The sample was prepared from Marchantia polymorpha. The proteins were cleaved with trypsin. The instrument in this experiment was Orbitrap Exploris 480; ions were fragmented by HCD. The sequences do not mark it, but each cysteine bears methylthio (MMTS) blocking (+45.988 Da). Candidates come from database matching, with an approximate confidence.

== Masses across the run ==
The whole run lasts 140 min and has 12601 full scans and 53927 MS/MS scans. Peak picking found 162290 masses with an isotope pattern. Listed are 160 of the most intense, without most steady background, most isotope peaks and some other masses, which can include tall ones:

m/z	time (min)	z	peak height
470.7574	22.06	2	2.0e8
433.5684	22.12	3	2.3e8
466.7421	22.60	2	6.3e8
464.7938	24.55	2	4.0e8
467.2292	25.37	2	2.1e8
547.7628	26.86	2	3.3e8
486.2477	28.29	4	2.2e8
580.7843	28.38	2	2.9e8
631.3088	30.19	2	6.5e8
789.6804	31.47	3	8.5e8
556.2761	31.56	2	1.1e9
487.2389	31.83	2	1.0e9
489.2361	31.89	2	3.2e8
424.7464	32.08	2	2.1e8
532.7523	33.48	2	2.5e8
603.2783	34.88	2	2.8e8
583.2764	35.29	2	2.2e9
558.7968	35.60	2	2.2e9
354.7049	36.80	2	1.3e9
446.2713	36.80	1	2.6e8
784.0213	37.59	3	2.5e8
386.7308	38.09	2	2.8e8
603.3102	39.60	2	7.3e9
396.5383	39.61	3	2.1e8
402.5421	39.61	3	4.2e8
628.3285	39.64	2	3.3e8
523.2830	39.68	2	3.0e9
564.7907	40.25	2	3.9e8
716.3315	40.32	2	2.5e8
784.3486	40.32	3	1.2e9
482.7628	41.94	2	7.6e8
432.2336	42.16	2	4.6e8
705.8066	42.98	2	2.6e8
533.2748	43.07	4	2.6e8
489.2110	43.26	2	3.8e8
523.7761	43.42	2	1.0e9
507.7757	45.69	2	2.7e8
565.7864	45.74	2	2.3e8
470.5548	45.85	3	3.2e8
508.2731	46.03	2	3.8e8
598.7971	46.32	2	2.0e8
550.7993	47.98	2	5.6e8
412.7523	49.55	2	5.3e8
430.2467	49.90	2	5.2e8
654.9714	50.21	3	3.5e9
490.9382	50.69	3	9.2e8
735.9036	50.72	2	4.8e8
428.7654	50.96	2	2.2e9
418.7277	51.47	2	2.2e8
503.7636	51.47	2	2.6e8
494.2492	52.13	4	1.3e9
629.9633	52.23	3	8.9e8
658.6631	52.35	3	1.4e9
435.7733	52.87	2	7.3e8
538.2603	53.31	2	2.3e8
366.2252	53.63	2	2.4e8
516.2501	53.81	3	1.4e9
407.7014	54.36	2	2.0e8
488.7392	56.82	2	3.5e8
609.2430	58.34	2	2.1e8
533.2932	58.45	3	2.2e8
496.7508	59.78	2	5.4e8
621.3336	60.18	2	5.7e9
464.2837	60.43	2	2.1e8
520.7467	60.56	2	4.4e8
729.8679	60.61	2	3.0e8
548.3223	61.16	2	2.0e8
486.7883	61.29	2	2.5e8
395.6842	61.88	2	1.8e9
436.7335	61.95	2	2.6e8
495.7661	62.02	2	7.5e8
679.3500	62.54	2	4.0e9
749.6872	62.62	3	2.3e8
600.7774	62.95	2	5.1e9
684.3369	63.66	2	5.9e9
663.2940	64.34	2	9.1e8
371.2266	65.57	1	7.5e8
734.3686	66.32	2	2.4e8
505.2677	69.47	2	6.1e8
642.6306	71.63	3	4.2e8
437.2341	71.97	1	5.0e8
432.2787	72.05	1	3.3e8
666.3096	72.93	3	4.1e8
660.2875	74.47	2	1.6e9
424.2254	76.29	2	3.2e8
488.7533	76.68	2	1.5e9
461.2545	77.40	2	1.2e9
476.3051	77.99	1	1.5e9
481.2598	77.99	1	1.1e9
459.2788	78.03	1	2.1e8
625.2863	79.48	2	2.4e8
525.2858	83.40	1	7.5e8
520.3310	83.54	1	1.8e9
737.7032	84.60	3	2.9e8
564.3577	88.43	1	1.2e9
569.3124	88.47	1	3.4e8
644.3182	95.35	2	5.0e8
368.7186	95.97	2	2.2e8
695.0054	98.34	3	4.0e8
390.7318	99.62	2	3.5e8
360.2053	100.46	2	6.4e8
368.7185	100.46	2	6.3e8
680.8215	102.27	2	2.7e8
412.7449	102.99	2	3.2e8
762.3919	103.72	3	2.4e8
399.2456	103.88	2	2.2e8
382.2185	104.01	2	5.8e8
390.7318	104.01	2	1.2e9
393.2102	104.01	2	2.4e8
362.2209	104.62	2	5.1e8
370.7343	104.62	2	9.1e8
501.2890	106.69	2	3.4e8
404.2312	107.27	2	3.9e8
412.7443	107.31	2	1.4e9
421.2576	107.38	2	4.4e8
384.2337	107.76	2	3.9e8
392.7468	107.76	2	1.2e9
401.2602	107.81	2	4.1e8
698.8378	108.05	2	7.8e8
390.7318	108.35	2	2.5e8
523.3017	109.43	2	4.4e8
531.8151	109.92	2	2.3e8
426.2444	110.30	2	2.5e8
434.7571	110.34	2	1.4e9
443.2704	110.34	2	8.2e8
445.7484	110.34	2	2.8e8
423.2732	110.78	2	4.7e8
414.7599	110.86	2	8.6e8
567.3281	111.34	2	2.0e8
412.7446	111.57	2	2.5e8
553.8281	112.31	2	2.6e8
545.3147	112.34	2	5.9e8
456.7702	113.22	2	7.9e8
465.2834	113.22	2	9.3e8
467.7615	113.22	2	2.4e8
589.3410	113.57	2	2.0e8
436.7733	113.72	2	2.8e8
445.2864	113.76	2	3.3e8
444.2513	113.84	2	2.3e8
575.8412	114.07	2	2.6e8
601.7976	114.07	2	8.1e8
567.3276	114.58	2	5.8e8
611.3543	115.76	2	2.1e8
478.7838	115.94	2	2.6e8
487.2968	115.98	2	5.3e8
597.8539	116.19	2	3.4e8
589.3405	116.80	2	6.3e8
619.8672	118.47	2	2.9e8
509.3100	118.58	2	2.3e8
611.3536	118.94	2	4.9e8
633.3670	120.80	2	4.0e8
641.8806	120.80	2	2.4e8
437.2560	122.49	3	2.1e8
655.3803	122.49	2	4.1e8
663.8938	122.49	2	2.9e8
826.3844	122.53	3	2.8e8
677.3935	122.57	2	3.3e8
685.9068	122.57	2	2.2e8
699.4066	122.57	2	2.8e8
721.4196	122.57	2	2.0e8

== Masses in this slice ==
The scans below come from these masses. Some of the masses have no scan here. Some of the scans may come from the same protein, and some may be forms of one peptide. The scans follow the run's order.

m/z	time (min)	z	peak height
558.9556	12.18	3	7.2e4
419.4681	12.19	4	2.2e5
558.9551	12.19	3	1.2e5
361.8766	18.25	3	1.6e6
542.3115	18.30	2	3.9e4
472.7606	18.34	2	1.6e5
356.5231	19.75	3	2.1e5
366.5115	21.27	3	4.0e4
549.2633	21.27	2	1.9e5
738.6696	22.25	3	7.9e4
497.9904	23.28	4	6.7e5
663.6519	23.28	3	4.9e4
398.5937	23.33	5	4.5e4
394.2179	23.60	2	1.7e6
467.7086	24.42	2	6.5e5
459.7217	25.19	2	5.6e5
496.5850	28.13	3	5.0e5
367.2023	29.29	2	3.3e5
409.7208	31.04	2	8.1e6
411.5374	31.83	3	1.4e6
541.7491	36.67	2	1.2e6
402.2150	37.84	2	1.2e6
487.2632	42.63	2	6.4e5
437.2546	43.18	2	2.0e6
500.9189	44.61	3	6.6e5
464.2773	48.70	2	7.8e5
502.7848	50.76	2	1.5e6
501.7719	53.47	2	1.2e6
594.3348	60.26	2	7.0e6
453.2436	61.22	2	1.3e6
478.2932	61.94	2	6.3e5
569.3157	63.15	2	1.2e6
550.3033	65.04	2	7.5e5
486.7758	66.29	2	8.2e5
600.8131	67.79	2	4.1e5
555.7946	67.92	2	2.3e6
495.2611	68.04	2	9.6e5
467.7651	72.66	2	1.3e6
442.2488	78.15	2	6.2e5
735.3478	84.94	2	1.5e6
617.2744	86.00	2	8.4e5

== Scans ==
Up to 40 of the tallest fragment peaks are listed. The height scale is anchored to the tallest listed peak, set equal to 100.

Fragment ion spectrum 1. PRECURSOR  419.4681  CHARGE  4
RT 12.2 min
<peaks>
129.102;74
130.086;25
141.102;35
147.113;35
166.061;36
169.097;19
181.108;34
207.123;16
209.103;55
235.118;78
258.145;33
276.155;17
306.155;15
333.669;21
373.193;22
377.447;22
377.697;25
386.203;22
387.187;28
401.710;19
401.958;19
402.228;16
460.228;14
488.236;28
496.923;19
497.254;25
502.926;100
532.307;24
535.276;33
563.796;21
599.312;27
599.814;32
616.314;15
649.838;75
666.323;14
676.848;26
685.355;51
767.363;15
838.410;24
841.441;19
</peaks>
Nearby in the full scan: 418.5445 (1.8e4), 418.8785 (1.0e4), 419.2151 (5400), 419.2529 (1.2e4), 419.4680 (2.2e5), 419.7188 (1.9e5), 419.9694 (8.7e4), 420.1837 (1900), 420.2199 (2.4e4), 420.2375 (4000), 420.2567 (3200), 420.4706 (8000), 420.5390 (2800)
Ranked matches: {"APHATAERPPDKQEK": 0.99}
Source protein: non-specific serine/threonine protein kinase (Mp_5g17640, A0AAF6BJE9)
Fragment matches: 129.102: y1-H2O+ | 130.086: y1-NH3+ | 141.102: a2+ | 147.113: y1+ | 169.097: b2+ | 181.108: internal HA-CO | 207.123: internal PH-CO | 209.103: internal HA | 235.118: internal PH | 258.145: y2-H2O+ | 276.155: y2+ | 306.155: b3+ | 377.447: y13++++ | 377.697: y13++++ isotope | 386.203: y3-H2O+ | 387.187: y3-NH3+ | 401.710: y14++++ | 401.958: y14++++ isotope | 460.228: b5-H2O+ | 502.926: y13+++ | 532.307: y4+ | 535.276: y14+++ | 563.796: y9++ | 599.312: y10++ | 599.814: y10++ isotope | 649.838: y11++ | 676.848: y12-NH3++ | 685.355: y12++ | 841.441: y7+

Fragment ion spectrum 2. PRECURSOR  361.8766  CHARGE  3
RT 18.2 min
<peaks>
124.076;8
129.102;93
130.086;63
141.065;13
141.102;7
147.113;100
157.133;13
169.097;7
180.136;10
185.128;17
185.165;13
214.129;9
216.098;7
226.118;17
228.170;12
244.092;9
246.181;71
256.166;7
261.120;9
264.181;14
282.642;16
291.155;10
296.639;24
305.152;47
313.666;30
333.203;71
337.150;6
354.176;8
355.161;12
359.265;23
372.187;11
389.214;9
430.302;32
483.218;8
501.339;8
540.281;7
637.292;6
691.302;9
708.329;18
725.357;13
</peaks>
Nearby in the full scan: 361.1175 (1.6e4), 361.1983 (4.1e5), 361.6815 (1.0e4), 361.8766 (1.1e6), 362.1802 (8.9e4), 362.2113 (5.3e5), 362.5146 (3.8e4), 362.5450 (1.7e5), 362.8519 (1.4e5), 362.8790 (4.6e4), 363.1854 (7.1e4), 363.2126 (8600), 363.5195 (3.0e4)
Ranked matches: {"LAWGPEAIVK": 0.99}
Source protein: alpha-amylase (AXG93_868s1480, A0A176VK92)
Fragment matches: 129.102: y1-H2O+ | 130.086: y1-NH3+ | 147.113: y1+ | 157.133: a2+ | 180.136: y3++ | 185.128: b2+ | 228.170: y2-H2O+ | 246.181: y2+ | 355.161: internal GPEA | 359.265: y3+ | 430.302: y4+ | 725.357: b7+

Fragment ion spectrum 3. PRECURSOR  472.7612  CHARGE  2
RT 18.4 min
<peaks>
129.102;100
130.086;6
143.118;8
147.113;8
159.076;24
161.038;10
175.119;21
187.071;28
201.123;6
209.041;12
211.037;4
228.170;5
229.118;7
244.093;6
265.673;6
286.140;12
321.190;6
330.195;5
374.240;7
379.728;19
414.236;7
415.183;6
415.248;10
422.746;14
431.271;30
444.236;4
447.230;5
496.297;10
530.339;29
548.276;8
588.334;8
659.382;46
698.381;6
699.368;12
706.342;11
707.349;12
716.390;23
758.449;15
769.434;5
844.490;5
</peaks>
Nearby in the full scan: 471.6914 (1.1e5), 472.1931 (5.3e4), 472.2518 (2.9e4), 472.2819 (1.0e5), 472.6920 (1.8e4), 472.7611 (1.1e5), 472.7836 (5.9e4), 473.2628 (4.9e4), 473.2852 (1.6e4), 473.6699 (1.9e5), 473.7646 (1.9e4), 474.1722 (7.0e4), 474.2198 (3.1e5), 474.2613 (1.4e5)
Ranked matches: {"DAVERNIK": 0.99}
Source protein: Hflx-type G domain-containing protein (AXG93_500s1000, A0A176WRM1)
Fragment matches: 129.102: y1-H2O+ | 130.086: y1-NH3+ | 147.113: y1+ | 159.076: a2+ | 187.071: b2+ | 201.123: internal VE-CO | 229.118: internal VE | 265.673: y4++ | 286.140: b3+ | 321.190: y5-H2O++ | 330.195: y5++ | 374.240: y3+ | 379.728: y6++ | 415.183: b4+ | 415.248: y7++ | 530.339: y4+ | 659.382: y5+ | 758.449: y6+

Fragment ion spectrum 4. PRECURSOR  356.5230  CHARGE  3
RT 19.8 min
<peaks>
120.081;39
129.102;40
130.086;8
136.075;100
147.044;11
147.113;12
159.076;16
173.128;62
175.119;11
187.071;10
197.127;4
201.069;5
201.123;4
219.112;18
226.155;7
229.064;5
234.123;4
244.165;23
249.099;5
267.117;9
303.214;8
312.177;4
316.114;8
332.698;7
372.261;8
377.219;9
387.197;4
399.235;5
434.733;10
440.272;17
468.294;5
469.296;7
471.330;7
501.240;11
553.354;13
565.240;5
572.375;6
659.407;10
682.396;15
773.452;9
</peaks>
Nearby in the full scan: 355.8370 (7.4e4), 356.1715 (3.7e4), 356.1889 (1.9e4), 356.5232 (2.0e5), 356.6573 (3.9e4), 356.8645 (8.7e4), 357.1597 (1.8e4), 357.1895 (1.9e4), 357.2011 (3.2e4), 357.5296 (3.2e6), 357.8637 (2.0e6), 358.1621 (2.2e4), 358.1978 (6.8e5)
Ranked matches: {"YMNSTVKPK": 0.99}
Source protein: phosphoribosylformylglycinamidine synthase (AXG93_2015s1190, A0A176W4C9)
Fragment matches: 129.102: y1-H2O+ | 130.086: y1-NH3+ | 136.075: Y immonium | 147.113: y1+ | 226.155: y2-H2O+ | 244.165: y2+ | 267.117: a2+ | 372.261: y3+ | 471.330: y4+ | 572.375: y5+ | 659.407: y6+ | 773.452: y7+

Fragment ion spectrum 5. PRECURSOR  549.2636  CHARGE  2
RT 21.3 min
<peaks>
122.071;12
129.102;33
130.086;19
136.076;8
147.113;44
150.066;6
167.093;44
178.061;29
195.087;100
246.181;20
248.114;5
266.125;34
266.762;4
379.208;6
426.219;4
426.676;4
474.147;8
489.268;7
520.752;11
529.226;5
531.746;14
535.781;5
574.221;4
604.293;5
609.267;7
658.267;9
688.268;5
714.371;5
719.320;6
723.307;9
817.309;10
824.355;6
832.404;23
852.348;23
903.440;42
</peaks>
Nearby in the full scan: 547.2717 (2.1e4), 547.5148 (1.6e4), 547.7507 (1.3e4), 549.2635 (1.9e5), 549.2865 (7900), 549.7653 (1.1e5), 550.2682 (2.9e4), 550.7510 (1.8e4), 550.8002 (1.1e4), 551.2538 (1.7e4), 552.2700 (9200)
Ranked matches: {"GHALDDNEVK": 0.99}
Source protein: Transmembrane 9 superfamily member (AXG93_4003s1310, A0A176W9A5)
Fragment matches: 129.102: y1-H2O+ | 130.086: y1-NH3+ | 147.113: y1+ | 167.093: a2+ | 195.087: b2+ | 246.181: y2+ | 248.114: b3-H2O+ | 266.125: b3+ | 379.208: b4+ | 426.676: b8++ | 474.147: internal DDNE | 489.268: y4+ | 520.752: y9++ | 604.293: y5+ | 609.267: b6+ | 719.320: y6+ | 723.307: b7+ | 824.355: a8+ | 832.404: y7+ | 852.348: b8+ | 903.440: y8+

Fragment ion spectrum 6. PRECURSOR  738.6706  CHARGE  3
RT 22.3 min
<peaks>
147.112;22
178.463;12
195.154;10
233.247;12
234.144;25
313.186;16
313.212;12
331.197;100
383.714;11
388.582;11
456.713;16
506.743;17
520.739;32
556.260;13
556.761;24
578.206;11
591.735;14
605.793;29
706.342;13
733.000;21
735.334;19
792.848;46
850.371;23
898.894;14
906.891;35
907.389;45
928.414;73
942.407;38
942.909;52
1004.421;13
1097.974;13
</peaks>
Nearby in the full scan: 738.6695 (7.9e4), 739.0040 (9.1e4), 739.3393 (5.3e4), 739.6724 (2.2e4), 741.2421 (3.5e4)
Ranked matches: {"RRPEEENEAVGSDDNNAPSK": 0.99}
Source protein: Parafibromin (AXG93_2727s1200, A0A176VBX5)
Fragment matches: 147.112: y1+ | 234.144: y2+ | 313.186: y3-H2O+ | 313.212: b2+ | 331.197: y3+ | 520.739: b8++ | 556.260: b9++ | 605.793: b10++ | 733.000: prec-NH3+++ | 735.334: b13++ | 792.848: b14++ | 906.891: b16++ | 907.389: b16++ isotope | 942.407: b17++ | 942.909: b17++ isotope | 1004.421: y10+

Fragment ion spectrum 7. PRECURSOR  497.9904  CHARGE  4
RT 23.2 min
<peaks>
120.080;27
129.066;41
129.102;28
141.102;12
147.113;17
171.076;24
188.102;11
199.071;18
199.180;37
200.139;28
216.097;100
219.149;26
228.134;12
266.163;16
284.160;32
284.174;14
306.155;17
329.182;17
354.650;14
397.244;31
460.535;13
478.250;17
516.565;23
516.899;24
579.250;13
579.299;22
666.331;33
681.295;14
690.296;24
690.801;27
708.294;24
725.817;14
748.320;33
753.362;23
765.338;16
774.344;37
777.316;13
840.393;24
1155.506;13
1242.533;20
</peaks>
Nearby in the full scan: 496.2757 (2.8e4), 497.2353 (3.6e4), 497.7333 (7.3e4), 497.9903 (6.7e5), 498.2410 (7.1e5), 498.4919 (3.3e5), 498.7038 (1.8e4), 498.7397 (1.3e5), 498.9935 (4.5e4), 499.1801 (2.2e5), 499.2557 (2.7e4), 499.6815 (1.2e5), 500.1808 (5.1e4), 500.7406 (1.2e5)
Ranked matches: {"TNLLPAHSGEESSSTGHHK": 0.99}
Source protein: CRAL-TRIO domain-containing protein (AXG93_3053s1060, A0A176WS77)
Fragment matches: 129.102: y1-H2O+ | 147.113: y1+ | 188.102: a2+ | 199.071: b2-NH3+ | 200.139: internal NL-CO | 216.097: b2+ | 228.134: internal NL | 266.163: y2-H2O+ | 284.174: y2+ | 306.155: internal PAH | 329.182: b3+ | 460.535: y13+++ | 478.250: y4+ | 516.565: y15+++ | 516.899: y15+++ isotope | 579.250: internal PAHSGE | 579.299: y5+ | 666.331: y6+ | 681.295: y13-H2O++ | 690.296: y13++ | 690.801: y13++ isotope | 725.817: y14++ | 753.362: y7+ | 765.338: y15-H2O++ | 774.344: y15++ | 840.393: y8+ | 1155.506: y11+ | 1242.533: y12+

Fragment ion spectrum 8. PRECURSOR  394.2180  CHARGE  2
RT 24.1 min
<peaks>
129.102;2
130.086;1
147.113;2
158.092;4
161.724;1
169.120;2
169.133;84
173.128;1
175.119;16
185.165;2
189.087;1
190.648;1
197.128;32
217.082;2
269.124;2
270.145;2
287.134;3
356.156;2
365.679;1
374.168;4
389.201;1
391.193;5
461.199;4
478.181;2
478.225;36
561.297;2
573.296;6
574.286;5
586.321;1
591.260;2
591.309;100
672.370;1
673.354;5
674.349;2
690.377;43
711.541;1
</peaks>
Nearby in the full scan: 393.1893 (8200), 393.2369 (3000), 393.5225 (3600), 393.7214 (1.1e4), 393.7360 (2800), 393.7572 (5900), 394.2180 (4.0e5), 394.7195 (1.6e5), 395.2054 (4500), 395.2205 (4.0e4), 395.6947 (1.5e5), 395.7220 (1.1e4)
Ranked matches: {"PVISSER": 0.99}
Source protein: Protein kinase domain-containing protein (AXG93_2675s1090, A0A176VS45)
Fragment matches: 158.092: y1-NH3+ | 169.133: a2+ | 175.119: y1+ | 189.087: internal SE-CO | 197.128: b2+ | 217.082: internal SE | 287.134: y2-NH3+ | 374.168: y3-NH3+ | 391.193: y3+ | 461.199: y4-NH3+ | 478.225: y4+ | 573.296: y5-H2O+ | 574.286: y5-NH3+ | 591.309: y5+ | 672.370: y6-H2O+ | 673.354: y6-NH3+ | 690.377: y6+

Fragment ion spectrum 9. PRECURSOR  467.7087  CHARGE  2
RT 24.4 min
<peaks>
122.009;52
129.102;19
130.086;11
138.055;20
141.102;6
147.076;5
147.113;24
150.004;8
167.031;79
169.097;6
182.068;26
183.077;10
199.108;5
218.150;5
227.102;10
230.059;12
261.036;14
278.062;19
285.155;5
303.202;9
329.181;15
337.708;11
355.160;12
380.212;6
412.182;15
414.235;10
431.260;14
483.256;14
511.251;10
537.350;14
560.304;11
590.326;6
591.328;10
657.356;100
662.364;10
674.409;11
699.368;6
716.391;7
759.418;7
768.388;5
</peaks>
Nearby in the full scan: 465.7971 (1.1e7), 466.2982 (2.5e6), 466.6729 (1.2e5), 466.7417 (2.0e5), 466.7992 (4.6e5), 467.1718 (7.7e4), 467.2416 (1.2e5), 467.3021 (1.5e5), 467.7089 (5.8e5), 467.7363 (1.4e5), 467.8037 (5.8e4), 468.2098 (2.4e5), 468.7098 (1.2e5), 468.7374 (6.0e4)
Ranked matches: {"CQPEQGVK": 0.99}
Source protein: Transmembrane 9 superfamily member (AXG93_4003s1310, A0A176W9A5)
Fragment matches: 122.009: a1+ | 129.102: y1-H2O+ | 130.086: y1-NH3+ | 147.113: y1+ | 199.108: internal PE-CO | 227.102: internal PE | 261.036: b2-NH3+ | 278.062: b2+ | 285.155: internal QGV | 303.202: y3+ | 329.181: y6++ | 355.160: internal QPE | 412.182: internal PEQG | 414.235: y4-NH3+ | 431.260: y4+ | 511.251: internal PEQGV | 560.304: y5+ | 657.356: y6+ | 768.388: y7-NH3+

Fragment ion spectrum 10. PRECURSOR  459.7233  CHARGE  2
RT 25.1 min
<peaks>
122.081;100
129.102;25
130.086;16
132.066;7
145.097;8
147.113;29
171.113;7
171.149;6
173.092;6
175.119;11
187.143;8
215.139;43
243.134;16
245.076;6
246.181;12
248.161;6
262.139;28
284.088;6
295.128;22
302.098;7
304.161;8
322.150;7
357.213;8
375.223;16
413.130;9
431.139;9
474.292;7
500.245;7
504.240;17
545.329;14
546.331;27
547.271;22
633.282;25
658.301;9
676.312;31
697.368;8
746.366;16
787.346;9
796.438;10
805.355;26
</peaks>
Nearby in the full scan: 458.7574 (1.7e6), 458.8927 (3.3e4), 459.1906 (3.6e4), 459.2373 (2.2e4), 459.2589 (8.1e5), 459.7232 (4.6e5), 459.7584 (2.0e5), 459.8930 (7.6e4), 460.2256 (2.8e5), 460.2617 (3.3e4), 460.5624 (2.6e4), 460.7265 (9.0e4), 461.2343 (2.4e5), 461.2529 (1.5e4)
Ranked matches: {"LEEGDEVK": 0.95}
Source protein: DNA gyrase subunit A, chloroplastic/mitochondrial (AXG93_3218s1270, A0A176WHT3)
Fragment matches: 129.102: y1-H2O+ | 130.086: y1-NH3+ | 147.113: y1+ | 215.139: a2+ | 243.134: b2+ | 246.181: y2+ | 284.088: internal EGD-H2O | 302.098: internal EGD | 357.213: y3-H2O+ | 375.223: y3+ | 431.139: internal EEGD | 547.271: y5+ | 658.301: y6-H2O+ | 676.312: y6+ | 787.346: y7-H2O+ | 805.355: y7+

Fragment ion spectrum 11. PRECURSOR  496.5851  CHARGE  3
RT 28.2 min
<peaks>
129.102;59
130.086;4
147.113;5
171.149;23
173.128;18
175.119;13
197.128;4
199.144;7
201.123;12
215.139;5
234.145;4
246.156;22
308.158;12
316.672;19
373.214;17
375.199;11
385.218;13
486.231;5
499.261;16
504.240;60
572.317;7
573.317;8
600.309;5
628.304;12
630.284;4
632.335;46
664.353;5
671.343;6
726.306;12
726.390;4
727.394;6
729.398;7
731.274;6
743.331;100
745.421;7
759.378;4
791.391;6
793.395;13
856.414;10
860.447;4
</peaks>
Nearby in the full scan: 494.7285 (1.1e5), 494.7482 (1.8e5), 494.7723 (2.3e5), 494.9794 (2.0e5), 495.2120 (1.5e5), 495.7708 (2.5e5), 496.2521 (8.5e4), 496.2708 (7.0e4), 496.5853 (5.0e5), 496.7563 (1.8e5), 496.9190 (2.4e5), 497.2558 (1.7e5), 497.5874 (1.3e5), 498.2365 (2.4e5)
Ranked matches: {"RLDNEDIKEEAR": 0.99}
Source protein: threonine synthase (AXG93_4031s1270, A0A176WG16)
Fragment matches: 175.119: y1+ | 246.156: y2+ | 308.158: y5-NH3++ | 316.672: y5++ | 373.214: y6++ | 375.199: y3+ | 385.218: b3+ | 486.231: y4-H2O+ | 499.261: b4+ | 504.240: y4+ | 600.309: a5+ | 628.304: b5+ | 632.335: y5+ | 726.306: b6-NH3+ | 743.331: b6+ | 745.421: y6+ | 856.414: b7+ | 860.447: y7+

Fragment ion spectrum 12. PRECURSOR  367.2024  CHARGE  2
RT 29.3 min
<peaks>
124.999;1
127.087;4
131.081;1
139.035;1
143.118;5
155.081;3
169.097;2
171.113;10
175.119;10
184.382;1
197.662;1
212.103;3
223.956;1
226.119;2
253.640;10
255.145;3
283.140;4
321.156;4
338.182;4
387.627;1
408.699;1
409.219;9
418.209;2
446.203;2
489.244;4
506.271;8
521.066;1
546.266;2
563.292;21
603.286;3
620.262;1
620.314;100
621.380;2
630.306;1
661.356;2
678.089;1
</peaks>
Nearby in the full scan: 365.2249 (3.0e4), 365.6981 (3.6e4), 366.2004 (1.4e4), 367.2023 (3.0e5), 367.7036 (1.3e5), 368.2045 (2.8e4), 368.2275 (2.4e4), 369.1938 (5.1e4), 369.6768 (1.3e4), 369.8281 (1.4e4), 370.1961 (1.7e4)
Ranked matches: {"IGGPAYR": 0.99}
Source protein: phosphoribosylformylglycinamidine synthase (AXG93_2015s1190, A0A176W4C9)
Fragment matches: 127.087: internal GP-CO | 143.118: a2+ | 155.081: internal GP | 169.097: internal PA | 171.113: b2+ | 175.119: y1+ | 212.103: internal GGP | 226.119: internal GPA | 253.640: y4++ | 283.140: internal GGPA | 321.156: y2-NH3+ | 338.182: y2+ | 409.219: y3+ | 489.244: y4-NH3+ | 506.271: y4+ | 546.266: y5-NH3+ | 563.292: y5+ | 603.286: y6-NH3+ | 620.314: y6+

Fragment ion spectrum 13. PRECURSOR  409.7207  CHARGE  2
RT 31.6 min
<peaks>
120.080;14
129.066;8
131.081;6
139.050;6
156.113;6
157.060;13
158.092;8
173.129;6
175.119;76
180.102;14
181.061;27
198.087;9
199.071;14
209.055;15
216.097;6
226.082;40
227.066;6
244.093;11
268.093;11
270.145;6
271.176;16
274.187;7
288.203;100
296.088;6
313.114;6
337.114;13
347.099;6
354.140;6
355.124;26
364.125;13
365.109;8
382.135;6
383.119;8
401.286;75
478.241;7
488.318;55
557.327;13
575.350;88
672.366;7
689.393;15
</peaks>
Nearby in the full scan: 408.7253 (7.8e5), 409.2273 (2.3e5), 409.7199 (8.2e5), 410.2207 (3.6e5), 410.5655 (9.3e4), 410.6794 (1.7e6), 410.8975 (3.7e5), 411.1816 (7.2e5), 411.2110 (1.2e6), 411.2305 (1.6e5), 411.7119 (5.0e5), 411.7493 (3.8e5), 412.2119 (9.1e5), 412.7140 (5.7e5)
Ranked matches: {"ENSSLIR": 0.50, "ENSSILR": 0.50}
Source protein: Palmitoyltransferase DHHC domain-containing protein (AXG93_4486s1040, A0A176WA20)
Fragment matches, taking the likeliest candidate: 158.092: y1-NH3+ | 175.119: y1+ | 216.097: a2+ | 226.082: b2-H2O+ | 227.066: b2-NH3+ | 244.093: b2+ | 271.176: y2-NH3+ | 288.203: y2+ | 313.114: b3-H2O+ | 401.286: y3+ | 488.318: y4+ | 575.350: y5+ | 672.366: y6-NH3+ | 689.393: y6+

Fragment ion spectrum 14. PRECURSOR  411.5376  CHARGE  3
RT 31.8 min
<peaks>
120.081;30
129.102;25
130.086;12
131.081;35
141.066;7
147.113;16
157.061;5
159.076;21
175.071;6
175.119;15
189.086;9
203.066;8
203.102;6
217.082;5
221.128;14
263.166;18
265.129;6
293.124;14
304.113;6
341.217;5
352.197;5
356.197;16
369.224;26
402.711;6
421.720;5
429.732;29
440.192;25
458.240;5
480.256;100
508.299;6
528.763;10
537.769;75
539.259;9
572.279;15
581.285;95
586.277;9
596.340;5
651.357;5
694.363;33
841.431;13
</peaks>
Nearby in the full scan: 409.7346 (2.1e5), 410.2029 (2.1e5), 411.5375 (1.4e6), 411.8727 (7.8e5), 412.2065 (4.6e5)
Ranked matches: {"ASDTFGERPPR": 0.99}
Source protein: Protein kinase domain-containing protein (AXG93_2675s1090, A0A176VS45)
Fragment matches: 120.081: F immonium | 131.081: a2+ | 141.066: b2-H2O+ | 159.076: b2+ | 175.071: internal SD-CO | 175.119: y1+ | 189.086: internal DT-CO | 203.066: internal SD | 217.082: internal DT | 263.166: y4++ | 304.113: internal SDT | 352.197: y3-NH3+ | 356.197: y6++ | 369.224: y3+ | 429.732: y7++ | 480.256: y8++ | 508.299: y4-NH3+ | 528.763: y9-H2O++ | 537.769: y9++ | 572.279: y10-H2O++ | 581.285: y10++ | 694.363: y6-NH3+ | 841.431: y7-NH3+

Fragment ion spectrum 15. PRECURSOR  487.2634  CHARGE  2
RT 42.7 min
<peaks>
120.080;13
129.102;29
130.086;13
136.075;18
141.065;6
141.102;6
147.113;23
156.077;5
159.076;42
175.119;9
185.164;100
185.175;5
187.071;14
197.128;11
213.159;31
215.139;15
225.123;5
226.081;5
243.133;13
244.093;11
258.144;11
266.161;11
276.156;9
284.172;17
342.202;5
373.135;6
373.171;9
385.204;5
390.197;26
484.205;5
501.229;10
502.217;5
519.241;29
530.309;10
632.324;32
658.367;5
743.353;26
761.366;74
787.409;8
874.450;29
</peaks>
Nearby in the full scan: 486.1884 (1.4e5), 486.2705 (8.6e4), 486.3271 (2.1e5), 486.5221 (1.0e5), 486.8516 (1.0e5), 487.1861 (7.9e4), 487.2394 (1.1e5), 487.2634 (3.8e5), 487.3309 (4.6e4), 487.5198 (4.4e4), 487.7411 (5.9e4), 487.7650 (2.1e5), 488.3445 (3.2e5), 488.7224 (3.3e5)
Ranked matches: {"VLEIENEK": 0.99}
Source protein: alpha-amylase (AXG93_868s1480, A0A176VK92)
Fragment matches: 129.102: y1-H2O+ | 130.086: y1-NH3+ | 147.113: y1+ | 185.164: a2+ | 213.159: b2+ | 215.139: internal LE-CO | 225.123: internal LE-H2O | 226.081: internal EN-H2O | 243.133: internal LE | 244.093: internal EN | 258.144: y2-H2O+ | 276.156: y2+ | 342.202: b3+ | 373.135: internal ENE | 373.171: y3-NH3+ | 390.197: y3+ | 501.229: y4-H2O+ | 502.217: y4-NH3+ | 519.241: y4+ | 632.324: y5+ | 743.353: y6-H2O+ | 761.366: y6+ | 874.450: y7+

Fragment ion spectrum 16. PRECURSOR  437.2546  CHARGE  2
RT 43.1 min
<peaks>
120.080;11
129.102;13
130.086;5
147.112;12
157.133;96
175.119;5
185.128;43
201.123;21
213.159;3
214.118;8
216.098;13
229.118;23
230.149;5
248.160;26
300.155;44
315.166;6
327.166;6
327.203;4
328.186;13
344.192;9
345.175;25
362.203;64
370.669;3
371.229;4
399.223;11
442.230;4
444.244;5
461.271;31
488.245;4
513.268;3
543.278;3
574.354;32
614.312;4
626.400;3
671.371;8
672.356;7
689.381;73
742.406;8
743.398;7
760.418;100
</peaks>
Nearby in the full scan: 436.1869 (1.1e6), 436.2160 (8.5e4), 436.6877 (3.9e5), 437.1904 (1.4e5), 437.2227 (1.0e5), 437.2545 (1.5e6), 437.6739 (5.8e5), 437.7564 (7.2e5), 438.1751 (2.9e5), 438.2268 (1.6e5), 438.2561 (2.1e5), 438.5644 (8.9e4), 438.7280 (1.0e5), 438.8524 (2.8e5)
Ranked matches: {"IADLVNTK": 0.99}
Source protein: DNA gyrase subunit A, chloroplastic/mitochondrial (AXG93_3218s1270, A0A176WHT3)
Fragment matches: 129.102: y1-H2O+ | 130.086: y1-NH3+ | 147.112: y1+ | 157.133: a2+ | 185.128: b2+ | 201.123: internal DL-CO | 213.159: internal LV | 214.118: internal VN | 216.098: internal NT | 229.118: internal DL | 230.149: y2-H2O+ | 248.160: y2+ | 300.155: b3+ | 315.166: internal VNT | 327.203: internal LVN | 328.186: internal DLV | 344.192: y3-H2O+ | 345.175: y3-NH3+ | 362.203: y3+ | 399.223: internal ADLV | 442.230: internal DLVN | 444.244: y4-NH3+ | 461.271: y4+ | 574.354: y5+ | 671.371: y6-H2O+ | 672.356: y6-NH3+ | 689.381: y6+ | 742.406: y7-H2O+ | 743.398: y7-NH3+ | 760.418: y7+

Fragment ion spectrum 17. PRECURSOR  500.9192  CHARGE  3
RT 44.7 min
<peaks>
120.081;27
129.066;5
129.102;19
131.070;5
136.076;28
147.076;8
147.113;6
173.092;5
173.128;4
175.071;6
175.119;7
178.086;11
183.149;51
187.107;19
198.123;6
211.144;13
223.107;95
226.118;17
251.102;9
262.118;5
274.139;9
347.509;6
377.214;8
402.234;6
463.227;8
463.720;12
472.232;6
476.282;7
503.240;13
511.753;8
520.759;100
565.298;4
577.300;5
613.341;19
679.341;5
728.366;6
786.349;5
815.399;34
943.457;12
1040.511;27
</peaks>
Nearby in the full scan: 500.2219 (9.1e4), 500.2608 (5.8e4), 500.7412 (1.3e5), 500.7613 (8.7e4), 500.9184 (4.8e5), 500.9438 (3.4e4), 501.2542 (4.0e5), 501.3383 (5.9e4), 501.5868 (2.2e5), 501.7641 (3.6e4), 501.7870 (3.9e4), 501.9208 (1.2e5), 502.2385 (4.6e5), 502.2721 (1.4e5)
Ranked matches: {"SYPLPQSDHVTTR": 0.99}
Source protein: Protein kinase domain-containing protein (AXG93_2675s1090, A0A176VS45)
Fragment matches: 136.076: Y immonium | 175.119: y1+ | 183.149: internal PL-CO | 198.123: internal PQ-CO | 211.144: internal PL | 223.107: a2+ | 226.118: internal PQ | 251.102: b2+ | 377.214: y3+ | 463.227: y8-H2O++ | 463.720: y8-NH3++ | 472.232: y8++ | 476.282: y4+ | 511.753: y9-H2O++ | 520.759: y9++ | 577.300: y10++ | 613.341: y5+ | 728.366: y6+ | 815.399: y7+ | 943.457: y8+ | 1040.511: y9+

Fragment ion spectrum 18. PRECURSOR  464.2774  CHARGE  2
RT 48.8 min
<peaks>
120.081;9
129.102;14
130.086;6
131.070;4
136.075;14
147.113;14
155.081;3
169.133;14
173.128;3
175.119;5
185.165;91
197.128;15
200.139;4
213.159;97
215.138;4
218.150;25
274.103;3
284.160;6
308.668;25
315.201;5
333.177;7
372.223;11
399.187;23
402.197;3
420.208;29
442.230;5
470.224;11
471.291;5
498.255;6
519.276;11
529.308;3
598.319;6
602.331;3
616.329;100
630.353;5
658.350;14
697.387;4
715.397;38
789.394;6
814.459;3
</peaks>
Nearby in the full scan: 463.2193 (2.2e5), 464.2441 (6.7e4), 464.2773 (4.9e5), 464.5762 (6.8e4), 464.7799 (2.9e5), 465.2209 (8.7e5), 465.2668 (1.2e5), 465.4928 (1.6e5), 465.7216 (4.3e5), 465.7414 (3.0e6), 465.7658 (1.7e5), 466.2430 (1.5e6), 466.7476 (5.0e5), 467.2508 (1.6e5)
Ranked matches: {"LVVPVSDAK": 0.99}
Source protein: Nicalin (AXG93_1748s1170, A0A176VKH5)
Fragment matches: 129.102: y1-H2O+ | 130.086: y1-NH3+ | 147.113: y1+ | 169.133: internal VP-CO | 185.165: a2+ | 197.128: internal VP | 200.139: y2-H2O+ | 213.159: b2+ | 218.150: y2+ | 274.103: internal SDA | 284.160: internal PVS | 308.668: y6++ | 333.177: y3+ | 399.187: internal PVSD | 402.197: y4-H2O+ | 420.208: y4+ | 470.224: internal PVSDA | 519.276: y5+ | 598.319: y6-H2O+ | 616.329: y6+ | 697.387: y7-H2O+ | 715.397: y7+ | 814.459: y8+

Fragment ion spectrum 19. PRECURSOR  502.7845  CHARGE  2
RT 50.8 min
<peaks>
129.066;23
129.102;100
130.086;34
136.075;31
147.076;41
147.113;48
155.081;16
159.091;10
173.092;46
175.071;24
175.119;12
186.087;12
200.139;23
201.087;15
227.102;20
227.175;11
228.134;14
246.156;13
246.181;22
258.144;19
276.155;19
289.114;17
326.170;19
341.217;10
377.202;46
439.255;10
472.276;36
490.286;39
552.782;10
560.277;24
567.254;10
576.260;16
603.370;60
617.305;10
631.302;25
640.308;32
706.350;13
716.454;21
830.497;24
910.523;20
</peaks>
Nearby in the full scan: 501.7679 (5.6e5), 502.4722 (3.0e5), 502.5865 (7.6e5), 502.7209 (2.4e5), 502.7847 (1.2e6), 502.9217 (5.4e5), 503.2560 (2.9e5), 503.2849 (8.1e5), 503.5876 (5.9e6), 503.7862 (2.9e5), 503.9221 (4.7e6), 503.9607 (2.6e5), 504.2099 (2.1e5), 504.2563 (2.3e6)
Ranked matches: {"SSNILLTEK": 0.99}
Source protein: Protein kinase domain-containing protein (AXG93_3472s1040, A0A176WN19)
Fragment matches: 129.102: y1-H2O+ | 130.086: y1-NH3+ | 147.076: a2+ | 147.113: y1+ | 175.071: b2+ | 200.139: internal NI-CO | 227.175: internal IL | 228.134: internal NI | 258.144: y2-H2O+ | 276.155: y2+ | 289.114: b3+ | 341.217: internal NIL | 377.202: y3+ | 472.276: y4-H2O+ | 490.286: y4+ | 603.370: y5+ | 716.454: y6+ | 830.497: y7+

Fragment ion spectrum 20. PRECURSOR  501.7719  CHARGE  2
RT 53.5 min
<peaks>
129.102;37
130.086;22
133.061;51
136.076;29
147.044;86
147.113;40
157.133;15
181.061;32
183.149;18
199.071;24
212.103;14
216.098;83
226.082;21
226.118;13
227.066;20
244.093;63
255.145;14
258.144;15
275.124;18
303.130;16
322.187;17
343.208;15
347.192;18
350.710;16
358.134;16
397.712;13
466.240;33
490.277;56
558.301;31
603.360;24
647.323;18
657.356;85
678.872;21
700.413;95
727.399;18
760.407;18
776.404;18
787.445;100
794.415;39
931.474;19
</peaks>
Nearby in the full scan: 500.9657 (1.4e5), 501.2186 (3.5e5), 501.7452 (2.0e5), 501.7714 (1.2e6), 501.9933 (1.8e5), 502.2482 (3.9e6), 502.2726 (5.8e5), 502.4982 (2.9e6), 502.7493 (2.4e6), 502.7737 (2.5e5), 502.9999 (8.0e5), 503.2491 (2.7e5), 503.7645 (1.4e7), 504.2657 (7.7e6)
Ranked matches: {"SQSPIFAPR": 0.95}
Source protein: Palmitoyltransferase DHHC domain-containing protein (AXG93_4486s1040, A0A176WA20)
Fragment matches: 199.071: b2-NH3+ | 216.098: b2+ | 255.145: y2-NH3+ | 303.130: b3+ | 343.208: y3+ | 350.710: y6++ | 490.277: y4+ | 603.360: y5+ | 700.413: y6+ | 787.445: y7+

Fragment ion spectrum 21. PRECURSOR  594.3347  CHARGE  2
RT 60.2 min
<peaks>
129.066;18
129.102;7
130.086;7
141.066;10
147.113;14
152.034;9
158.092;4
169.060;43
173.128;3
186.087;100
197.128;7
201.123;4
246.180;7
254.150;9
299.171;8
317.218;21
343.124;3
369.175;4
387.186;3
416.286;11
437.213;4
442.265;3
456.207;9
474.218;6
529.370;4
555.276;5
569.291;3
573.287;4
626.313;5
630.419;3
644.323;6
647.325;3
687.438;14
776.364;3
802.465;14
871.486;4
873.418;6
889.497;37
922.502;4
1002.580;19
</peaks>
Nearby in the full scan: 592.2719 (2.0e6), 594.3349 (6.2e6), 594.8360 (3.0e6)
Ranked matches: {"GQLSDGTLVAVK": 0.99}
Source protein: Protein kinase domain-containing protein (AXG93_2675s1090, A0A176VS45)
Fragment matches: 129.102: y1-H2O+ | 130.086: y1-NH3+ | 147.113: y1+ | 158.092: a2+ | 169.060: b2-NH3+ | 173.128: internal LS-CO | 186.087: b2+ | 201.123: internal LS | 246.180: y2+ | 299.171: b3+ | 317.218: y3+ | 369.175: b4-NH3+ | 387.186: internal DGTL | 416.286: y4+ | 529.370: y5+ | 630.419: y6+ | 687.438: y7+ | 802.465: y8+ | 871.486: y9-H2O+ | 889.497: y9+ | 1002.580: y10+

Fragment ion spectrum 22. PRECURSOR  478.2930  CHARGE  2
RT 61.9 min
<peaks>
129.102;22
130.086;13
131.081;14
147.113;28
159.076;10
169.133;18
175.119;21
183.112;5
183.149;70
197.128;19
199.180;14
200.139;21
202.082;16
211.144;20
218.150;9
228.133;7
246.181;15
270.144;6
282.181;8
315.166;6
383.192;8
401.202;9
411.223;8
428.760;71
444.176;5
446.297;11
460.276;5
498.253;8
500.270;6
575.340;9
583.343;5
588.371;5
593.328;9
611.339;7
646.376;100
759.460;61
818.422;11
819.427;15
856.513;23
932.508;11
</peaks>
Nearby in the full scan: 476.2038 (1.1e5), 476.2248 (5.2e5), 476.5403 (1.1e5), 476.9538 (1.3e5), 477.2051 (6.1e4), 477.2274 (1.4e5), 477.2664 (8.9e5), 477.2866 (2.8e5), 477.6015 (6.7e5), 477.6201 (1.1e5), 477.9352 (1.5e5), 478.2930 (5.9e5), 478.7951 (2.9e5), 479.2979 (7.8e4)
Ranked matches: {"VPIAESLVK": 0.99}
Source protein: NADP-dependent glyceraldehyde-3-phosphate dehydrogenase (Mp_3g14230, A0AAF6B0N3)
Fragment matches: 129.102: y1-H2O+ | 130.086: y1-NH3+ | 147.113: y1+ | 169.133: a2+ | 183.149: internal PI-CO | 197.128: b2+ | 211.144: internal PI | 246.181: y2+ | 282.181: internal PIA | 401.202: internal IAES | 411.223: internal PIAE | 428.760: y8++ | 446.297: y4+ | 498.253: internal PIAES | 575.340: y5+ | 611.339: internal PIAESL | 646.376: y6+ | 759.460: y7+ | 856.513: y8+

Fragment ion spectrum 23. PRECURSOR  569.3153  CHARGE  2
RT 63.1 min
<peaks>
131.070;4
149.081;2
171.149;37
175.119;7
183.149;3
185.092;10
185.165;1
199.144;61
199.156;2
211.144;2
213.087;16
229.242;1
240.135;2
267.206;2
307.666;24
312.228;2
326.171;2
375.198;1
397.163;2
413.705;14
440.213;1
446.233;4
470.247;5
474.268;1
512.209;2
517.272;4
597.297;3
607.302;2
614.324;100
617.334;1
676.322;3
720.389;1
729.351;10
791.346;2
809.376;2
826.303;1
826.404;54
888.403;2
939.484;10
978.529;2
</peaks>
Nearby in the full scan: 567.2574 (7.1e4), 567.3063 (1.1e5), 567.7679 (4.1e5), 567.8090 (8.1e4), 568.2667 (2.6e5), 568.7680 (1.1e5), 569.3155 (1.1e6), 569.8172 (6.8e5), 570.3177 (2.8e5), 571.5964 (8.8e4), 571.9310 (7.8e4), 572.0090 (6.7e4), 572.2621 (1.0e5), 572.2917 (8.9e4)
Ranked matches: {"VVLPDPAAAER": 0.99}
Source protein: CRAL-TRIO domain-containing protein (AXG93_3053s1060, A0A176WS77)
Fragment matches: 171.149: a2+ | 175.119: y1+ | 183.149: internal LP-CO | 185.092: internal PD-CO | 199.144: b2+ | 211.144: internal LP | 213.087: internal PD | 240.135: internal PAA | 307.666: y6++ | 312.228: b3+ | 326.171: internal LPD | 375.198: y3+ | 413.705: y8++ | 440.213: internal PAAAE | 446.233: y4+ | 470.247: y9++ | 517.272: y5+ | 597.297: y6-NH3+ | 614.324: y6+ | 729.351: y7+ | 809.376: y8-NH3+ | 826.404: y8+ | 939.484: y9+

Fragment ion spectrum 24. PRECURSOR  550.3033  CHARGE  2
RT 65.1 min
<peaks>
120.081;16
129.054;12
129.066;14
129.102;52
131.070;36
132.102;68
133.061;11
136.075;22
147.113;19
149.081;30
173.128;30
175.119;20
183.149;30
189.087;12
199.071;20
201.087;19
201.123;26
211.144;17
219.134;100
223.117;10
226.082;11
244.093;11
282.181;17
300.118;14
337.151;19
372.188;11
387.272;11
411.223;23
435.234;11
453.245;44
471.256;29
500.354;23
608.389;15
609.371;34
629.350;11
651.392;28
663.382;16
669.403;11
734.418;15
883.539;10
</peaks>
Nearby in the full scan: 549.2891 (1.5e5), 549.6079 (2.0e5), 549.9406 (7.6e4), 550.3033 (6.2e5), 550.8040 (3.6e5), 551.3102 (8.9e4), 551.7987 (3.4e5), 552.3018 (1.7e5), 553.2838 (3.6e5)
Ranked matches: {"ENKVPIAESL": 0.99}
Source protein: NADP-dependent glyceraldehyde-3-phosphate dehydrogenase (Mp_3g14230, A0AAF6B0N3)
Fragment matches: 132.102: y1+ | 201.123: y2-H2O+ | 219.134: y2+ | 226.082: b2-H2O+ | 244.093: b2+ | 282.181: internal PIA | 372.188: b3+ | 411.223: internal PIAE | 453.245: b4-H2O+ | 471.256: b4+ | 629.350: y6+ | 663.382: b6-H2O+ | 734.418: b7-H2O+

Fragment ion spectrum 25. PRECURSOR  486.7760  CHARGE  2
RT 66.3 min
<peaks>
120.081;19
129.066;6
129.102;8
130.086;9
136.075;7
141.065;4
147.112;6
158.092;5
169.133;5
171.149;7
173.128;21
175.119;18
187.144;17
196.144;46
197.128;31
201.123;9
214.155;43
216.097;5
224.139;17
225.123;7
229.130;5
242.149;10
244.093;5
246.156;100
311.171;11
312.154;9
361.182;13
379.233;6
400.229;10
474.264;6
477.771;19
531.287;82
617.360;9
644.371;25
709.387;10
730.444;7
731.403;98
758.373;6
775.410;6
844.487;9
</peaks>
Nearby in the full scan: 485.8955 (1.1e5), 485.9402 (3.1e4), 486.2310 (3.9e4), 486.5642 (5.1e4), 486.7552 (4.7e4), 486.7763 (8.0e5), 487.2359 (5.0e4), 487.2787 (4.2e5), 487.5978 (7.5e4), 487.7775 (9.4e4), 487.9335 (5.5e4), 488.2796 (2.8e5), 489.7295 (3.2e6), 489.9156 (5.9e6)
Ranked matches: {"QLSLGLDAR": 0.99}
Source protein: Protein kinase domain-containing protein (AXG93_2675s1090, A0A176VS45)
Fragment matches: 158.092: y1-NH3+ | 173.128: internal LS-CO | 175.119: y1+ | 201.123: internal LS | 214.155: a2+ | 224.139: b2-H2O+ | 225.123: b2-NH3+ | 229.130: y2-NH3+ | 242.149: b2+ | 246.156: y2+ | 311.171: b3-H2O+ | 312.154: b3-NH3+ | 361.182: y3+ | 474.264: y4+ | 477.771: prec-H2O++ | 531.287: y5+ | 644.371: y6+ | 709.387: b7-H2O+ | 731.403: y7+ | 844.487: y8+

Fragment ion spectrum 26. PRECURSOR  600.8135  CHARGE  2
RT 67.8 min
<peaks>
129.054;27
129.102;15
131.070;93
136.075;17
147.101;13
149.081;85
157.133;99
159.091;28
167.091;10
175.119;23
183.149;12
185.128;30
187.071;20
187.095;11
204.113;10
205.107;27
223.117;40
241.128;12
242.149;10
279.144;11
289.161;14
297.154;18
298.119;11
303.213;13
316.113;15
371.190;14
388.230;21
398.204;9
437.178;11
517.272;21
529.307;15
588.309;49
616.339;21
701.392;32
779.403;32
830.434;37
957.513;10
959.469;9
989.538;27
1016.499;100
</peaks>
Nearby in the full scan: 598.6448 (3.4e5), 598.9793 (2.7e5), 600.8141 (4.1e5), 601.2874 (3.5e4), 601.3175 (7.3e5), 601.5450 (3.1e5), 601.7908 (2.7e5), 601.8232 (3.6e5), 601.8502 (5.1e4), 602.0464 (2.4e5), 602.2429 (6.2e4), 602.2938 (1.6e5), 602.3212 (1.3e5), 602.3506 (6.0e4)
Ranked matches: {"AIGEELAEVGGR": 0.99}
Source protein: Guanine nucleotide-binding protein alpha subunit (AXG93_3217s1580, A0A176VXR7)
Fragment matches: 157.133: a2+ | 175.119: y1+ | 185.128: b2+ | 187.071: internal GE | 242.149: b3+ | 289.161: y3+ | 316.113: internal GEE | 371.190: b4+ | 388.230: y4+ | 517.272: y5+ | 588.309: y6+ | 701.392: y7+ | 830.434: y8+ | 959.469: y9+ | 1016.499: y10+

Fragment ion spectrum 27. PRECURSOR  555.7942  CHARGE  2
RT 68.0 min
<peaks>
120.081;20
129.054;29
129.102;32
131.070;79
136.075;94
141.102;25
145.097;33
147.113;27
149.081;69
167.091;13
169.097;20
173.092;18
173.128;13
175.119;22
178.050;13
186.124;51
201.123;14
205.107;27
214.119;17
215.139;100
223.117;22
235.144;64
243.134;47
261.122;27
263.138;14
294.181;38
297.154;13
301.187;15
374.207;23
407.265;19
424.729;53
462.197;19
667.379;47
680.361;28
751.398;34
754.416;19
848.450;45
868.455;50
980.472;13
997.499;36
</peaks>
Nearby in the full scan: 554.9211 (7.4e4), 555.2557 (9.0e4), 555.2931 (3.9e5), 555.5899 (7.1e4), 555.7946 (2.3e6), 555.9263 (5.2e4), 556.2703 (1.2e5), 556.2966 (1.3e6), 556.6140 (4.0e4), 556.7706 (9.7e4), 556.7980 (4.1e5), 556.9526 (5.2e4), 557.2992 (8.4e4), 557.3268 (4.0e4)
Ranked matches: {"IENSPYIFK": 0.99}
Source protein: Transmembrane 9 superfamily member (AXG93_4003s1310, A0A176W9A5)
Fragment matches: 120.081: F immonium | 129.102: y1-H2O+ | 136.075: Y immonium | 147.113: y1+ | 215.139: a2+ | 243.134: b2+ | 294.181: y2+ | 374.207: internal PYI | 407.265: y3+ | 462.197: internal NSPY | 667.379: y5+ | 754.416: y6+ | 868.455: y7+ | 980.472: y8-NH3+ | 997.499: y8+

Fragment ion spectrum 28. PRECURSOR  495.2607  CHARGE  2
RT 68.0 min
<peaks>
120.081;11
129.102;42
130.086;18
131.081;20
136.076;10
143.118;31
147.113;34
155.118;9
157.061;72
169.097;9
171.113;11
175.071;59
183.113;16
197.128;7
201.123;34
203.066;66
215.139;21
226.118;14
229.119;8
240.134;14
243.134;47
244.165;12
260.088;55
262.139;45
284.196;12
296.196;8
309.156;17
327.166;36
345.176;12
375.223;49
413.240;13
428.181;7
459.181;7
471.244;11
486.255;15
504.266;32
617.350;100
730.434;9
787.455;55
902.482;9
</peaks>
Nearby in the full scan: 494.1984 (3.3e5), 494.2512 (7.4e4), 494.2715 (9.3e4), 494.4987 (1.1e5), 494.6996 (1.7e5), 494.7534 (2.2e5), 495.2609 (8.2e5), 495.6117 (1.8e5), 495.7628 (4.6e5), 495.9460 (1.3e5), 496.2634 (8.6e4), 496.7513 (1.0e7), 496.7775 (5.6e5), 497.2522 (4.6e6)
Ranked matches: {"SDGILELDK": 0.99}
Source protein: Hflx-type G domain-containing protein (AXG93_500s1000, A0A176WRM1)
Fragment matches: 129.102: y1-H2O+ | 130.086: y1-NH3+ | 143.118: internal GI-CO | 147.113: y1+ | 171.113: internal GI | 175.071: a2+ | 201.123: internal LD-CO | 203.066: b2+ | 215.139: internal LE-CO | 229.119: internal LD | 243.134: internal LE | 260.088: b3+ | 262.139: y2+ | 284.196: internal GIL | 375.223: y3+ | 413.240: internal GILE | 471.244: internal LELD | 486.255: b5+ | 504.266: y4+ | 617.350: y5+ | 730.434: y6+ | 787.455: y7+ | 902.482: y8+

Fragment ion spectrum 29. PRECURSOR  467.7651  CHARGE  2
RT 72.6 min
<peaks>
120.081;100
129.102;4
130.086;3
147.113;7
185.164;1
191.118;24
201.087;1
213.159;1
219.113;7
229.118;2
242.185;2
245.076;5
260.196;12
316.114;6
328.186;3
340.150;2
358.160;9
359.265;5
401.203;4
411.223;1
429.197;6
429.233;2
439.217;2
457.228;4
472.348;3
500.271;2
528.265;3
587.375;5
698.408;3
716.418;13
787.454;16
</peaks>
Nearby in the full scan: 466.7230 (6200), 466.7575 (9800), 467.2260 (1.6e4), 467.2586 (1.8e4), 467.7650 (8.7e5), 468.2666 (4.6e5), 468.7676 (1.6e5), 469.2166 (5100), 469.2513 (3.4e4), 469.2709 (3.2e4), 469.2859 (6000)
Ranked matches: {"FAEDLVLK": 0.99}
Source protein: alpha-amylase (AXG93_868s1480, A0A176VK92)
Fragment matches: 120.081: F immonium | 129.102: y1-H2O+ | 130.086: y1-NH3+ | 147.113: y1+ | 185.164: internal LV-CO | 191.118: a2+ | 201.087: internal AE | 213.159: internal LV | 219.113: b2+ | 229.118: internal DL | 242.185: y2-H2O+ | 245.076: internal ED | 260.196: y2+ | 316.114: internal AED | 328.186: internal DLV | 340.150: internal EDL-H2O | 358.160: internal EDL | 359.265: y3+ | 429.197: internal AEDL | 457.228: internal EDLV | 472.348: y4+ | 587.375: y5+ | 698.408: y6-H2O+ | 716.418: y6+ | 787.454: y7+

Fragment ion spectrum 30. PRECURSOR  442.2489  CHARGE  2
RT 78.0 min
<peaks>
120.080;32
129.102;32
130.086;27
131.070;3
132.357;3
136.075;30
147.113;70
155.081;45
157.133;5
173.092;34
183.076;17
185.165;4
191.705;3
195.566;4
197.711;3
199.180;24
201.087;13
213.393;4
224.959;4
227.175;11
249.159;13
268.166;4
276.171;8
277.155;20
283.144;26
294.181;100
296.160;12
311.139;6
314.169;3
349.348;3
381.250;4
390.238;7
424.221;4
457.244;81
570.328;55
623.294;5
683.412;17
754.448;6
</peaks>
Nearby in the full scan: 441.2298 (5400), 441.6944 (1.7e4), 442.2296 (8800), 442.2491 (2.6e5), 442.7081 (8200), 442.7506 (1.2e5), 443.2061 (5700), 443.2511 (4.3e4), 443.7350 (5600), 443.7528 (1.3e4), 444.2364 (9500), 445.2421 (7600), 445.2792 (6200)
Ranked matches: {"EALLYFK": 0.99}
Source protein: Protein kinase domain-containing protein (AXG93_2675s1090, A0A176VS45)
Fragment matches: 120.080: F immonium | 129.102: y1-H2O+ | 130.086: y1-NH3+ | 136.075: Y immonium | 147.113: y1+ | 173.092: a2+ | 183.076: b2-H2O+ | 199.180: internal LL-CO | 201.087: b2+ | 227.175: internal LL | 276.171: y2-H2O+ | 277.155: y2-NH3+ | 283.144: internal YF-CO | 294.181: y2+ | 296.160: b3-H2O+ | 311.139: internal YF | 314.169: b3+ | 390.238: internal LLY | 424.221: internal LYF | 457.244: y3+ | 570.328: y4+ | 683.412: y5+ | 754.448: y6+

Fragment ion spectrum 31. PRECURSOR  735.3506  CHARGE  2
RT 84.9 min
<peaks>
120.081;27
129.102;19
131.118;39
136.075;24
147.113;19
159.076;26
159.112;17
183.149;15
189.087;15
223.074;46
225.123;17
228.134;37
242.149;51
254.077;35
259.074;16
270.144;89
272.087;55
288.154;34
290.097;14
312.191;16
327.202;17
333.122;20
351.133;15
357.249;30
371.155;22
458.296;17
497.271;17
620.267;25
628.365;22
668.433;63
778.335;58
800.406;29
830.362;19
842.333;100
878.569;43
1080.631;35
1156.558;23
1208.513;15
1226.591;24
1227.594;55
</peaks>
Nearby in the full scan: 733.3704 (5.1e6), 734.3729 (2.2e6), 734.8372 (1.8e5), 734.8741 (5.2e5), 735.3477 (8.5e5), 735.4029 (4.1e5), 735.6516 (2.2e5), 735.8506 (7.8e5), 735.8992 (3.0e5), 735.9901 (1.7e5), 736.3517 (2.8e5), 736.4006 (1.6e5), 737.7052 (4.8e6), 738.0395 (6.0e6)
Ranked matches: {"STVINLPGSSYQM[Oxidation]G": 0.85}
Source protein: NADP-dependent glyceraldehyde-3-phosphate dehydrogenase (Mp_3g14230, A0AAF6B0N3)
Fragment matches: 136.075: Y immonium | 159.076: y2-CH4SO+ | 189.087: b2+ | 223.074: y2+ | 270.144: b3-H2O+ | 288.154: b3+ | 327.202: internal VIN | 333.122: y3-H2O+ | 351.133: y3+ | 497.271: b5-H2O+ | 620.267: internal PGSSYQ | 628.365: b6+ | 778.335: y8-CH4SO+ | 842.333: y8+

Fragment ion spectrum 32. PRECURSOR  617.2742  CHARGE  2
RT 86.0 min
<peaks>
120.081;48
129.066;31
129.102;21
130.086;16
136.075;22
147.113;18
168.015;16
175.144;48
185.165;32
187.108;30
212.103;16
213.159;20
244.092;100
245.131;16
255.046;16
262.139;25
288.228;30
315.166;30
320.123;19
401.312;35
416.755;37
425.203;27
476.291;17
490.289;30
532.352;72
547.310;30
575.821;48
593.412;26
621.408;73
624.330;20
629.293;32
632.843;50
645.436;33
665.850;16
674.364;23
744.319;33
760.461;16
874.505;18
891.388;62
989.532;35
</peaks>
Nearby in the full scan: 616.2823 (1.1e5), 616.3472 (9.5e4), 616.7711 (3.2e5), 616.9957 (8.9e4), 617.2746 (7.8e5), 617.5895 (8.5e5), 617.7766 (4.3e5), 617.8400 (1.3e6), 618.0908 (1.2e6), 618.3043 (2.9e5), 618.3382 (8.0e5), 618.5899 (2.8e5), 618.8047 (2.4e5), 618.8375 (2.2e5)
Ranked matches: {"AGDVFDGFYDK": 0.99}
Source protein: non-specific serine/threonine protein kinase (Mp_5g17640, A0AAF6BJE9)
Fragment matches: 120.081: F immonium | 129.066: b2+ | 129.102: y1-H2O+ | 130.086: y1-NH3+ | 136.075: Y immonium | 147.113: y1+ | 244.092: b3+ | 262.139: y2+ | 320.123: internal FDG | 425.203: y3+ | 629.293: y5+ | 744.319: y6+ | 891.388: y7+

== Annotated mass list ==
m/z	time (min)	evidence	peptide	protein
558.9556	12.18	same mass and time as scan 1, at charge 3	APHATAERPPDKQEK	non-specific serine/threonine protein kinase (A0AAF6BJE9)
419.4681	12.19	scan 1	APHATAERPPDKQEK	non-specific serine/threonine protein kinase (A0AAF6BJE9)
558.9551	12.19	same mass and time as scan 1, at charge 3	APHATAERPPDKQEK	non-specific serine/threonine protein kinase (A0AAF6BJE9)
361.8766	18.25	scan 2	LAWGPEAIVK	alpha-amylase (A0A176VK92)
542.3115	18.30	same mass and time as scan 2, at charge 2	LAWGPEAIVK	alpha-amylase (A0A176VK92)
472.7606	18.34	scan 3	DAVERNIK	Hflx-type G domain-containing protein (A0A176WRM1)
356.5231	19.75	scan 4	YMNSTVKPK	phosphoribosylformylglycinamidine synthase (A0A176W4C9)
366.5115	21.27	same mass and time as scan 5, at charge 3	GHALDDNEVK	Transmembrane 9 superfamily member (A0A176W9A5)
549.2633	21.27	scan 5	GHALDDNEVK	Transmembrane 9 superfamily member (A0A176W9A5)
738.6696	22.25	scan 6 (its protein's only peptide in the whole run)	RRPEEENEAVGSDDNNAPSK	Parafibromin (A0A176VBX5) (rests on one peptide)
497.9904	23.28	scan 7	TNLLPAHSGEESSSTGHHK	CRAL-TRIO domain-containing protein (A0A176WS77)
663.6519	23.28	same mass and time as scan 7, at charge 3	TNLLPAHSGEESSSTGHHK	CRAL-TRIO domain-containing protein (A0A176WS77)
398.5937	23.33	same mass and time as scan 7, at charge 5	TNLLPAHSGEESSSTGHHK	CRAL-TRIO domain-containing protein (A0A176WS77)
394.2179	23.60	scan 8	PVISSER	Protein kinase domain-containing protein (A0A176VS45)
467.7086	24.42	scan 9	CQPEQGVK	Transmembrane 9 superfamily member (A0A176W9A5)
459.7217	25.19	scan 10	LEEGDEVK	DNA gyrase subunit A, chloroplastic/mitochondrial (A0A176WHT3)
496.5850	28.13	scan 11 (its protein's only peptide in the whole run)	RLDNEDIKEEAR	threonine synthase (A0A176WG16) (rests on one peptide)
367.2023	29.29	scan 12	IGGPAYR	phosphoribosylformylglycinamidine synthase (A0A176W4C9)
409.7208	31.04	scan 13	ENSSLIR (I or L uncertain)	Palmitoyltransferase DHHC domain-containing protein (A0A176WA20)
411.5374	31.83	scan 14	ASDTFGERPPR	Protein kinase domain-containing protein (A0A176VS45)
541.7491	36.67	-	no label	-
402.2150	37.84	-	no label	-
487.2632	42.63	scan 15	VLEIENEK	alpha-amylase (A0A176VK92)
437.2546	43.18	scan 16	IADLVNTK	DNA gyrase subunit A, chloroplastic/mitochondrial (A0A176WHT3)
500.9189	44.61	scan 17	SYPLPQSDHVTTR	Protein kinase domain-containing protein (A0A176VS45)
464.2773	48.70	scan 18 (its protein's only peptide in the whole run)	LVVPVSDAK	Nicalin (A0A176VKH5) (rests on one peptide)
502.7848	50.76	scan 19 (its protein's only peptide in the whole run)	SSNILLTEK	Protein kinase domain-containing protein (A0A176WN19) (rests on one peptide)
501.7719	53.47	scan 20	SQSPIFAPR	Palmitoyltransferase DHHC domain-containing protein (A0A176WA20)
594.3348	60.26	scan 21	GQLSDGTLVAVK	Protein kinase domain-containing protein (A0A176VS45)
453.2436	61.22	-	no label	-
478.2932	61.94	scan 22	VPIAESLVK	NADP-dependent glyceraldehyde-3-phosphate dehydrogenase (A0AAF6B0N3)
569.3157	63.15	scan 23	VVLPDPAAAER	CRAL-TRIO domain-containing protein (A0A176WS77)
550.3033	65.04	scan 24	ENKVPIAESL	NADP-dependent glyceraldehyde-3-phosphate dehydrogenase (A0AAF6B0N3)
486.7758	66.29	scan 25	QLSLGLDAR	Protein kinase domain-containing protein (A0A176VS45)
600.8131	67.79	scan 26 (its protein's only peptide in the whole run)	AIGEELAEVGGR	Guanine nucleotide-binding protein alpha subunit (A0A176VXR7) (rests on one peptide)
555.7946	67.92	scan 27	IENSPYIFK	Transmembrane 9 superfamily member (A0A176W9A5)
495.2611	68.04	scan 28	SDGILELDK	Hflx-type G domain-containing protein (A0A176WRM1)
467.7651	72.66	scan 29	FAEDLVLK	alpha-amylase (A0A176VK92)
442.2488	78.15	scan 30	EALLYFK	Protein kinase domain-containing protein (A0A176VS45)
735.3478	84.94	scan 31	STVINLPGSSYQM[Oxidation]G	NADP-dependent glyceraldehyde-3-phosphate dehydrogenase (A0AAF6B0N3)
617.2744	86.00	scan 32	AGDVFDGFYDK	non-specific serine/threonine protein kinase (A0AAF6BJE9)

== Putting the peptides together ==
- Scans 1 and 32: 2 peptides of non-specific serine/threonine protein kinase (Mp_5g17640, A0AAF6BJE9). These scans cover residues 15-29 and 523-533 of its 1146 residues.
- Scans 2, 15 and 29: 3 peptides of alpha-amylase (AXG93_868s1480, A0A176VK92). These scans cover residues 126-133, 219-226 and 715-724 of its 1002 residues.
- Scans 3 and 28: 2 peptides of Hflx-type G domain-containing protein (AXG93_500s1000, A0A176WRM1). These scans cover residues 142-150 and 603-610 of its 669 residues.
- Scans 4 and 12: 2 peptides of phosphoribosylformylglycinamidine synthase (AXG93_2015s1190, A0A176W4C9). These scans cover residues 563-569 and 1162-1170 of its 1440 residues.
- Scans 5, 9 and 27: 3 peptides of Transmembrane 9 superfamily member (AXG93_4003s1310, A0A176W9A5). These scans cover residues 333-340, 355-363 and 376-385 of its 925 residues.
- Scans 7 and 23: 2 peptides of CRAL-TRIO domain-containing protein (AXG93_3053s1060, A0A176WS77). These scans cover residues 383-401 and 605-615 of its 670 residues.
- Scans 8, 14, 17, 21, 25 and 30: 6 peptides of Protein kinase domain-containing protein (AXG93_2675s1090, A0A176VS45). These scans cover residues 116-122, 746-757, 882-894, 1149-1155, 1174-1184 and 1215-1223 of its 1260 residues.
- Scans 10 and 16: 2 peptides of DNA gyrase subunit A, chloroplastic/mitochondrial (AXG93_3218s1270, A0A176WHT3). These scans cover residues 415-422 and 955-962 of its 990 residues.
- Scans 13 and 20: 2 peptides of Palmitoyltransferase DHHC domain-containing protein (AXG93_4486s1040, A0A176WA20). These scans cover residues 544-550 and 913-921 of its 935 residues.
- Scans 22, 24 and 31: 3 peptides of NADP-dependent glyceraldehyde-3-phosphate dehydrogenase (Mp_3g14230, A0AAF6B0N3). These scans cover residues 90-101 and 483-496 of its 496 residues.